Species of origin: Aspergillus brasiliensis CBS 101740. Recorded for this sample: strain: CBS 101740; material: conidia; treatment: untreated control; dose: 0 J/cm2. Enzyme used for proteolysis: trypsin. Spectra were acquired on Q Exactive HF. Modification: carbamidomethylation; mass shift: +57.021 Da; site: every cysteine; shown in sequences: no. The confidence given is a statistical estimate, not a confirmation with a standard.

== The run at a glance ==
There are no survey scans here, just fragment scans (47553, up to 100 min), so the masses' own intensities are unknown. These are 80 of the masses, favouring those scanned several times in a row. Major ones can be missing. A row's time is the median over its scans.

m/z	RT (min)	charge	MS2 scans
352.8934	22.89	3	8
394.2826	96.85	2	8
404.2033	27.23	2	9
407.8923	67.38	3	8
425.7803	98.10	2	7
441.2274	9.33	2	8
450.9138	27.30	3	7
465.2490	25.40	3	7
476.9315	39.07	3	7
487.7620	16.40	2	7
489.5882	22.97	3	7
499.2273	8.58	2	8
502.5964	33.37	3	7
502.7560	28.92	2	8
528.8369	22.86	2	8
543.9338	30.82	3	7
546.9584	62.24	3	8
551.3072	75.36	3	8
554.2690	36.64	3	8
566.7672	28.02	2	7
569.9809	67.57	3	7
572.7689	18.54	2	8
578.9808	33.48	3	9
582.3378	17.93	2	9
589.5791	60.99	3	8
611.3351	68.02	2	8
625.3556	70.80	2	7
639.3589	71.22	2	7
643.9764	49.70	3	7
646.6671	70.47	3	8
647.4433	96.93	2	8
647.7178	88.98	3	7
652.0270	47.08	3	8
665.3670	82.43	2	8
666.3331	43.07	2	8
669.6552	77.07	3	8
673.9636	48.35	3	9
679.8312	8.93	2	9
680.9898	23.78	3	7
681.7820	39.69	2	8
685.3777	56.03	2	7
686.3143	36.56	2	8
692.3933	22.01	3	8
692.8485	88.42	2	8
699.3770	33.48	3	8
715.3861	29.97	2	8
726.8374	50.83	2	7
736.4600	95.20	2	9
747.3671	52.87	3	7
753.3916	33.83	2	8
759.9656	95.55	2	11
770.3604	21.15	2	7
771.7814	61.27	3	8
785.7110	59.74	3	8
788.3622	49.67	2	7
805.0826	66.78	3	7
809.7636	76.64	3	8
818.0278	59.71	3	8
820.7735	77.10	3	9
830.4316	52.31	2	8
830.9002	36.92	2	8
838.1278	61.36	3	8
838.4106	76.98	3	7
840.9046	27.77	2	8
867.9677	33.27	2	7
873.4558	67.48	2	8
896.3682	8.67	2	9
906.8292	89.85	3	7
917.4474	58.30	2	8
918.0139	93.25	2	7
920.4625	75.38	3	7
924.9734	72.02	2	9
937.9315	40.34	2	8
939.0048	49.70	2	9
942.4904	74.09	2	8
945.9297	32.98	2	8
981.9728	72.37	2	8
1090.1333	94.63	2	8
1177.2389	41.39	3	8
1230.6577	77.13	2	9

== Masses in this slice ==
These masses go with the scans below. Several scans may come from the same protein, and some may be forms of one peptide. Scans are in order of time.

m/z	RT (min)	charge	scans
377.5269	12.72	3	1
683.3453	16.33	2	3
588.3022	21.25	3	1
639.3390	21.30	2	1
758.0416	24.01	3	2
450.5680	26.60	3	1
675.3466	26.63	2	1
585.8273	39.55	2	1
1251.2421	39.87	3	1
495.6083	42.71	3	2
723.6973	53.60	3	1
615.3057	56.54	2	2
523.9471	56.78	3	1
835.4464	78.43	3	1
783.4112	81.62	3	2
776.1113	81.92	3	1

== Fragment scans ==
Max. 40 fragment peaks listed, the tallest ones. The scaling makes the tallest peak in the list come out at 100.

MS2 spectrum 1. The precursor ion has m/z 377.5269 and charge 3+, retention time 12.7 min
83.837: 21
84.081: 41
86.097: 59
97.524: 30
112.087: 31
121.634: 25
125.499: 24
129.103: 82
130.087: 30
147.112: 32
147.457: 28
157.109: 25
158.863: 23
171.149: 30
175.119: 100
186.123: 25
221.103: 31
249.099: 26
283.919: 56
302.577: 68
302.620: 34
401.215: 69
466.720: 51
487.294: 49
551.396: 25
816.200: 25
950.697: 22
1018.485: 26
Ranked matches: unassigned

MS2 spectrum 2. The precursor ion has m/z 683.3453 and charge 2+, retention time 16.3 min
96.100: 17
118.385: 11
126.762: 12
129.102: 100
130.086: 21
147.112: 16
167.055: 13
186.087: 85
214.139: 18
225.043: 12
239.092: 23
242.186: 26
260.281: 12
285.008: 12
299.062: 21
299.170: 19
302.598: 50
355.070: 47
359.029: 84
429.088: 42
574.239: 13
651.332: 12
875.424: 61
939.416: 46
Ranked matches: {"ANLKPM[Oxidation]DSFAQK": 0.90}
Protein: Rieske domain-containing protein (ASPBRDRAFT_43625, A0A1L9UKJ0)
Fragment matches:
* 129.102 = y1-H2O
* 130.086 = y1-NH3
* 147.112 = y1
* 186.087 = b2
* 299.170 = b3
* 875.424 = y8-CH4SO
* 939.416 = y8

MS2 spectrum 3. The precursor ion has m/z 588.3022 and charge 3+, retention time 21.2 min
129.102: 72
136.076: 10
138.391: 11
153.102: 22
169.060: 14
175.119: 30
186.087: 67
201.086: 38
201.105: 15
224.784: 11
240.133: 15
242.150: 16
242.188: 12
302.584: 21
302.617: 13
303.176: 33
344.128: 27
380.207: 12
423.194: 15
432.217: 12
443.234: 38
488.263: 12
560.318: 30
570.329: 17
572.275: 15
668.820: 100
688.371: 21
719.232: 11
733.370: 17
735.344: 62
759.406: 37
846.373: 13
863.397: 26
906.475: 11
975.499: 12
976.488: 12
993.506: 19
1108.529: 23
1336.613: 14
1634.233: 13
Ranked matches: {"ANLKPMDSFAQKEQR": 0.99}
Protein: Rieske domain-containing protein (ASPBRDRAFT_43625, A0A1L9UKJ0)
Fragment matches:
* 169.060 = b2-NH3
* 175.119 = y1
* 186.087 = b2
* 303.176 = y2
* 344.128 = internal PMD
* 380.207 = y6^2
* 432.217 = y3
* 560.318 = y4
* 668.820 = y11^2
* 688.371 = y5
* 759.406 = y6
* 906.475 = y7
* 975.499 = y8-H2O
* 976.488 = y8-NH3
* 993.506 = y8
* 1108.529 = y9
* 1336.613 = y11
Probably co-isolated: AEIQYEPNGR, charge 2, m/z 588.79; its peaks: b2 201.086, y4 443.234, y5 572.275, y6 735.344, y7 863.397

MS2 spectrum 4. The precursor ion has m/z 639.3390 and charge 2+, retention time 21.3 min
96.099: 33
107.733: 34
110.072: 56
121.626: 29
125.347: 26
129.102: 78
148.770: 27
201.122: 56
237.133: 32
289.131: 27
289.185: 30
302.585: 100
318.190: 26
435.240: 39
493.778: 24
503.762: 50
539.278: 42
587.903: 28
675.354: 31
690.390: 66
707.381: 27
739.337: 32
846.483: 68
Ranked matches: {"LSACGVAAICKK": 0.90}
Protein: Phosphotransferase (ASPBRDRAFT_37727, A0A1L9UUM8)
Fragment matches:
* 129.102 = y1-H2O
* 201.122 = b2
* 435.240 = y3
* 503.762 = y9^2
* 539.278 = y10^2
* 690.390 = y6
* 846.483 = y8

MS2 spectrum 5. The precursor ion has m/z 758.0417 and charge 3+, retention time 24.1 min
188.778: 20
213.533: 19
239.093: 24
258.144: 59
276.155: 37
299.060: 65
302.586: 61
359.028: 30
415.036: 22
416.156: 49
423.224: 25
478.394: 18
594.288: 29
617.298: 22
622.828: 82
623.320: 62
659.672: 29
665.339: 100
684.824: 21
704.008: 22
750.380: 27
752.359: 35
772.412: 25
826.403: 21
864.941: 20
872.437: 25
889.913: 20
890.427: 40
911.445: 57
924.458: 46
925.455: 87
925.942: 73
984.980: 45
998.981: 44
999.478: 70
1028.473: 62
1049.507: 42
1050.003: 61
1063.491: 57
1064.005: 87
Ranked matches: {"YDHIIDRDSPRPGQQAFEK": 0.90}
Protein: Phosphotransferase (ASPBRDRAFT_37727, A0A1L9UUM8)
Fragment matches:
* 258.144 = y2-H2O
* 276.155 = y2
* 416.156 = b3
* 423.224 = y3
* 622.828 = y11^2
* 665.339 = y17^3
* 684.824 = b11^2
* 750.380 = y6
* 752.359 = precursor-NH3^3
* 872.437 = y15^2
* 925.455 = b16^2
* 998.981 = b17^2
* 999.478 = b17^2 M+1
* 1028.473 = b8
* 1063.491 = b18^2

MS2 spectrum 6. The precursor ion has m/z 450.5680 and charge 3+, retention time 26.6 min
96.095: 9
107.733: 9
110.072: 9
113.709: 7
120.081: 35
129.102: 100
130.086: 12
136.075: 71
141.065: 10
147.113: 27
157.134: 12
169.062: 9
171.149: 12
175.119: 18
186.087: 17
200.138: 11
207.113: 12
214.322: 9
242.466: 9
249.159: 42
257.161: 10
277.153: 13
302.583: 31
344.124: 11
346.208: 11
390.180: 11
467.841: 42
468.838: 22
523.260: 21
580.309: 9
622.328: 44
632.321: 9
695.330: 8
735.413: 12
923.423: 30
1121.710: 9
Against scan 2, the neutral mass is about 15.99 Da lighter. Recurring here: that scan's b2 and y1. Moved by the same mass: that scan's y8 to 923.423.
Ranked matches: {"ANLKPMDSFAQK": 0.99}
Protein: Rieske domain-containing protein (ASPBRDRAFT_43625, A0A1L9UKJ0)
Fragment matches:
* 120.081 = Imm-F
* 129.102 = y1-H2O
* 130.086 = y1-NH3
* 147.113 = y1
* 169.062 = b2-NH3
* 186.087 = b2
* 257.161 = y2-H2O
* 344.124 = internal PMD
* 346.208 = y3
* 580.309 = y5
* 695.330 = y6
* 923.423 = y8

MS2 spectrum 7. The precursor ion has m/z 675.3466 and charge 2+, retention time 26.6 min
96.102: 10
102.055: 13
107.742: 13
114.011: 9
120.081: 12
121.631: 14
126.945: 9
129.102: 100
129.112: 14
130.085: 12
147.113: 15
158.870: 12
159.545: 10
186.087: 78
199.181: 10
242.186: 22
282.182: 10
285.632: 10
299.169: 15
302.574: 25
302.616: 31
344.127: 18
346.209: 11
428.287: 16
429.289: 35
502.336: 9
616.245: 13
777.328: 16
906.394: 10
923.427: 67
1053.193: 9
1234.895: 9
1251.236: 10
The same neutral mass as scan 6, in a different charge state and at about the same time. Shared peaks include that scan's b2, y1, y3 and y8.
Ranked matches: {"ANLKPMDSFAQK": 0.90}
Protein: Rieske domain-containing protein (ASPBRDRAFT_43625, A0A1L9UKJ0)
Fragment matches:
* 120.081 = Imm-F
* 129.102 = y1-H2O
* 130.085 = y1-NH3
* 147.113 = y1
* 186.087 = b2
* 299.169 = b3
* 344.127 = internal PMD
* 346.209 = y3
* 906.394 = y8-NH3
* 923.427 = y8

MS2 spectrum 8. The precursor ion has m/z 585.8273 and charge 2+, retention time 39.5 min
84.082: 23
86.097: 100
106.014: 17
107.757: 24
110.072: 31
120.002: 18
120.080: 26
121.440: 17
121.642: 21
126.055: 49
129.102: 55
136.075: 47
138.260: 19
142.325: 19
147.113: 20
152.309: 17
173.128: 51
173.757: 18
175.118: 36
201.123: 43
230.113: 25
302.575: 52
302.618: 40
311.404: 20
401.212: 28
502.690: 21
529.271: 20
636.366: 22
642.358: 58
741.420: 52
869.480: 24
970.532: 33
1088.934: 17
Ranked matches: {"SLTQVLQPER": 0.99}
Protein: C2H2-type domain-containing protein (ASPBRDRAFT_38129, A0A1L9UVX4)
Fragment matches:
* 86.097 = Imm-L/I
* 173.128 = a2
* 175.118 = y1
* 201.123 = b2
* 230.113 = internal TQ
* 401.212 = y3
* 529.271 = y4
* 642.358 = y5
* 741.420 = y6
* 869.480 = y7
* 970.532 = y8

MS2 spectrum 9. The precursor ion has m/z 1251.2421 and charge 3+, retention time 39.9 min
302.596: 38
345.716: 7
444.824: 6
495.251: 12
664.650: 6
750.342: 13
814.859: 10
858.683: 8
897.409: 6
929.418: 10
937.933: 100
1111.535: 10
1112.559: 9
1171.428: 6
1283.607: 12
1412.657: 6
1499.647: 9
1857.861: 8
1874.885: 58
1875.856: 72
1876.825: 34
Ranked matches: unidentified

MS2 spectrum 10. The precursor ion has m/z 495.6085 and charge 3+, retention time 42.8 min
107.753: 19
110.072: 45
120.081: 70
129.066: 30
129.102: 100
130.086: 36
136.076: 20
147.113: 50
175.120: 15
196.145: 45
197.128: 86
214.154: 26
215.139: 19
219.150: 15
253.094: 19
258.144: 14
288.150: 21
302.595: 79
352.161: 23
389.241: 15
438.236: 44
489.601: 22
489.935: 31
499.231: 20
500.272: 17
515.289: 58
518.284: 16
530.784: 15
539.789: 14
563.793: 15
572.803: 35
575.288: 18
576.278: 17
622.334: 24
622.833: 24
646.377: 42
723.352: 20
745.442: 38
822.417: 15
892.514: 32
Ranked matches: {"QIVDHFVKELEK": 0.99}
Protein: Phosphotransferase (ASPBRDRAFT_37727, A0A1L9UUM8)
Fragment matches:
* 110.072 = Imm-H
* 120.081 = Imm-F
* 129.102 = y1-H2O
* 130.086 = y1-NH3
* 147.113 = y1
* 214.154 = a2
* 253.094 = internal DH
* 258.144 = y2-H2O
* 288.150 = b5-H2O^2
* 352.161 = internal VDH
* 389.241 = y3
* 438.236 = b4-H2O
* 489.601 = precursor-H2O^3
* 489.935 = precursor-NH3^3
* 499.231 = internal VDHF
* 500.272 = y4-H2O
* 515.289 = y8^2
* 518.284 = y4
* 539.789 = b9-H2O^2
* 563.793 = y9-H2O^2
* 572.803 = y9^2
* 575.288 = b5-H2O
* 576.278 = b5-NH3
* 622.334 = y10^2
* 622.833 = y10^2 M+1
* 646.377 = y5
* 723.352 = b6-NH3
* 745.442 = y6
* 822.417 = b7-NH3
* 892.514 = y7

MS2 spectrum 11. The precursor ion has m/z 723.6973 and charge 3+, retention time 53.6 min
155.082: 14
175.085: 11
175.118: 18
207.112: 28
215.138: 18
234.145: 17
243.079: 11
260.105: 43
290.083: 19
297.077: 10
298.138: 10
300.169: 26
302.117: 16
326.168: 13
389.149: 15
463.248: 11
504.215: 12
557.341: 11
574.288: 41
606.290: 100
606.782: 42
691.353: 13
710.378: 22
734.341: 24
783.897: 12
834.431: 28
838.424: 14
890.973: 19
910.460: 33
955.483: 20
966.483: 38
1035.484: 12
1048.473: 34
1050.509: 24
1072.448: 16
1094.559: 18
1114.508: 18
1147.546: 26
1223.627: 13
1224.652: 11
Ranked matches: {"VCEITLTEEKGAFDITQSK": 0.99}
Protein: Phosphotransferase (ASPBRDRAFT_37727, A0A1L9UUM8)
Fragment matches:
* 234.145 = y2
* 260.105 = b2
* 389.149 = b3
* 463.248 = y4
* 691.353 = y6
* 783.897 = y14^2
* 834.431 = y15^2
* 838.424 = y7
* 890.973 = y16^2
* 955.483 = y17^2
* 966.483 = y9
* 1035.484 = y18^2
* 1094.559 = y10
* 1223.627 = y11

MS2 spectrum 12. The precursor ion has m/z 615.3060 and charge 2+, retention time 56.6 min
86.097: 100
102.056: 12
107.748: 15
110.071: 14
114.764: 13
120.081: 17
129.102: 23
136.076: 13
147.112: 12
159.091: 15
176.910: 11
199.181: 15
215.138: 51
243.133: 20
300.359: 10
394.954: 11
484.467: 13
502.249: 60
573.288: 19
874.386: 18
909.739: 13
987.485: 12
Ranked matches: {"EILDWAPEEK": 0.99}
Protein: Phosphotransferase (ASPBRDRAFT_37727, A0A1L9UUM8)
Fragment matches:
* 86.097 = Imm-L/I
* 102.056 = a1
* 129.102 = y1-H2O
* 147.112 = y1
* 159.091 = Imm-W
* 215.138 = a2
* 243.133 = b2
* 502.249 = y4
* 573.288 = y5
* 874.386 = y7
* 987.485 = y8

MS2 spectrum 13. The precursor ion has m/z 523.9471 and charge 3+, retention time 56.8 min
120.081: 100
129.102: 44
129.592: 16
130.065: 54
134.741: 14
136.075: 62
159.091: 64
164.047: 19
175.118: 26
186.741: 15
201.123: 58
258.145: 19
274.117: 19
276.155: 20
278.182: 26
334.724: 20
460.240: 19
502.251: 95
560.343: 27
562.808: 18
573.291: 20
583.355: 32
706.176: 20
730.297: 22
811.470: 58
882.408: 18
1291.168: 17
Against scan 12, this peptide measures about 340.22 Da heavier. Shared peaks include that scan's y4 and y5. Moved by the same mass: that scan's b2 to 583.355 (b5 here).
Ranked matches: {"ALREILDWAPEEK": 0.90}
Protein: Phosphotransferase (ASPBRDRAFT_37727, A0A1L9UUM8)
Fragment matches:
* 129.102 = y1-H2O
* 159.091 = Imm-W
* 258.145 = y2-H2O
* 276.155 = y2
* 502.251 = y4
* 573.291 = y5
* 583.355 = b5
* 811.470 = b7

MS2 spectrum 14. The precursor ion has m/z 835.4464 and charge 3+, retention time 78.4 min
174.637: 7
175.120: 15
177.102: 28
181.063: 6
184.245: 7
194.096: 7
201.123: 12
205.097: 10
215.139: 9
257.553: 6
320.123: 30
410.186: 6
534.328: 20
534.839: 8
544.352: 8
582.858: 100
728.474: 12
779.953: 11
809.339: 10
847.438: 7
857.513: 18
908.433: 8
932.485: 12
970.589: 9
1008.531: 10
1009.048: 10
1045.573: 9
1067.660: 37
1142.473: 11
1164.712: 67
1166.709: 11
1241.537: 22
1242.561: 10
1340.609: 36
Ranked matches: {"GFDIDGVEGHDVVPPLEAILQKR": 0.99}
Protein: Phosphotransferase (ASPBRDRAFT_37727, A0A1L9UUM8)
Fragment matches:
* 175.120 = y1
* 177.102 = a2
* 205.097 = b2
* 320.123 = b3
* 534.328 = y9^2
* 544.352 = y4
* 582.858 = y10^2
* 728.474 = y6
* 857.513 = y7
* 970.589 = y8
* 1067.660 = y9
* 1142.473 = b11
* 1164.712 = y10
* 1241.537 = b12
* 1340.609 = b13

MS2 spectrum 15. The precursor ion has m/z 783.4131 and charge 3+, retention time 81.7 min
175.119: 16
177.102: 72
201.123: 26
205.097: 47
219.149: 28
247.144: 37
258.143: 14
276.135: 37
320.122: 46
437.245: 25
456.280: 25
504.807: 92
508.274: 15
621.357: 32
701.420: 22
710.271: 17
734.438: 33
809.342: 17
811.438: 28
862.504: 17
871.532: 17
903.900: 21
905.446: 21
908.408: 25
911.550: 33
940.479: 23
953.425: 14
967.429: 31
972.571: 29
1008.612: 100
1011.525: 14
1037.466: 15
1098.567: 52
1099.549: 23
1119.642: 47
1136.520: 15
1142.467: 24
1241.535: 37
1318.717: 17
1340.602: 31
Relative to scan 14, the neutral mass is about 156.10 Da lighter. Shared peaks include that scan's b2, b3, b11, b12 and b13. Moved by the same mass, divided by the ion's charge: scan 14's y7 to 701.420 (y6 here), y9 to 911.550 (y8 here), y9^2 to 456.280 (y8^2 here), y10 to 1008.612 (y9 here), y10^2 to 504.807 (y9^2 here).
Ranked matches: {"GFDIDGVEGHDVVPPLEAILQK": 0.90}
Protein: Phosphotransferase (ASPBRDRAFT_37727, A0A1L9UUM8)
Fragment matches:
* 177.102 = a2
* 205.097 = b2
* 258.143 = y2-NH3
* 320.122 = b3
* 456.280 = y8^2
* 504.807 = y9^2
* 508.274 = internal PPLEA
* 621.357 = internal PPLEAI
* 701.420 = y6
* 911.550 = y8
* 1008.612 = y9
* 1142.467 = b11
* 1241.535 = b12
* 1340.602 = b13

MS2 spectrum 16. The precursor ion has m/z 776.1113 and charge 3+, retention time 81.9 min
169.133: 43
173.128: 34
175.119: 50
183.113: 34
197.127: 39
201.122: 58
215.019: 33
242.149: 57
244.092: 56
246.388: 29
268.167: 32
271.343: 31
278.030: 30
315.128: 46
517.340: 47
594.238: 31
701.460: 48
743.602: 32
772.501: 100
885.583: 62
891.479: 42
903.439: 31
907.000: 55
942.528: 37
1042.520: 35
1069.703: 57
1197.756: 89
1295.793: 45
Ranked matches: {"VTIQAAEDGSGVGAALIAALTLKR with an M+1 precursor": 0.90}
Protein: Phosphotransferase (ASPBRDRAFT_37727, A0A1L9UUM8)
Fragment matches:
* 173.128 = a2
* 175.119 = y1
* 183.113 = b2-H2O
* 201.122 = b2
* 242.149 = internal IQ
* 517.340 = y4
* 701.460 = y6
* 772.501 = y7
* 885.583 = y8
* 907.000 = y19^2
* 942.528 = y20^2
* 1069.703 = y10
* 1197.756 = y12

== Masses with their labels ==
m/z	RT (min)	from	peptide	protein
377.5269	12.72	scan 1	unknown	-
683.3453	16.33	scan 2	ANLKPM[Oxidation]DSFAQK	Rieske domain-containing protein (A0A1L9UKJ0)
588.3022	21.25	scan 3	ANLKPMDSFAQKEQR	Rieske domain-containing protein (A0A1L9UKJ0)
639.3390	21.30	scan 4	LSACGVAAICKK	Phosphotransferase (A0A1L9UUM8)
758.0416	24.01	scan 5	YDHIIDRDSPRPGQQAFEK	Phosphotransferase (A0A1L9UUM8)
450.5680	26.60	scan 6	ANLKPMDSFAQK	Rieske domain-containing protein (A0A1L9UKJ0)
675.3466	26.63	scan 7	ANLKPMDSFAQK	Rieske domain-containing protein (A0A1L9UKJ0)
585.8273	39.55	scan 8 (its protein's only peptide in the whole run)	SLTQVLQPER	C2H2-type domain-containing protein (A0A1L9UVX4) (rests on one peptide)
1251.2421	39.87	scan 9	unknown	-
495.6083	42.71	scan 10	QIVDHFVKELEK	Phosphotransferase (A0A1L9UUM8)
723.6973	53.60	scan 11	VCEITLTEEKGAFDITQSK	Phosphotransferase (A0A1L9UUM8)
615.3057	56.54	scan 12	EILDWAPEEK	Phosphotransferase (A0A1L9UUM8)
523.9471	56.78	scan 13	ALREILDWAPEEK	Phosphotransferase (A0A1L9UUM8)
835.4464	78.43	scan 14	GFDIDGVEGHDVVPPLEAILQKR	Phosphotransferase (A0A1L9UUM8)
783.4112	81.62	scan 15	GFDIDGVEGHDVVPPLEAILQK	Phosphotransferase (A0A1L9UUM8)
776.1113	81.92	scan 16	VTIQAAEDGSGVGAALIAALTLKR with an M+1 precursor	Phosphotransferase (A0A1L9UUM8)

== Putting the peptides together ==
- Scans 2, 3, 6 and 7: 2 peptides of Rieske domain-containing protein (ASPBRDRAFT_43625, A0A1L9UKJ0). These scans cover residues 520-534 of its 539 residues.
- Scans 4, 5, 10, 11, 12, 13, 14, 15 and 16: 9 peptides of Phosphotransferase (ASPBRDRAFT_37727, A0A1L9UUM8). These scans cover residues 43-54, 94-112, 177-199, 282-300, 394-405, 433-445 and 448-471 of its 490 residues.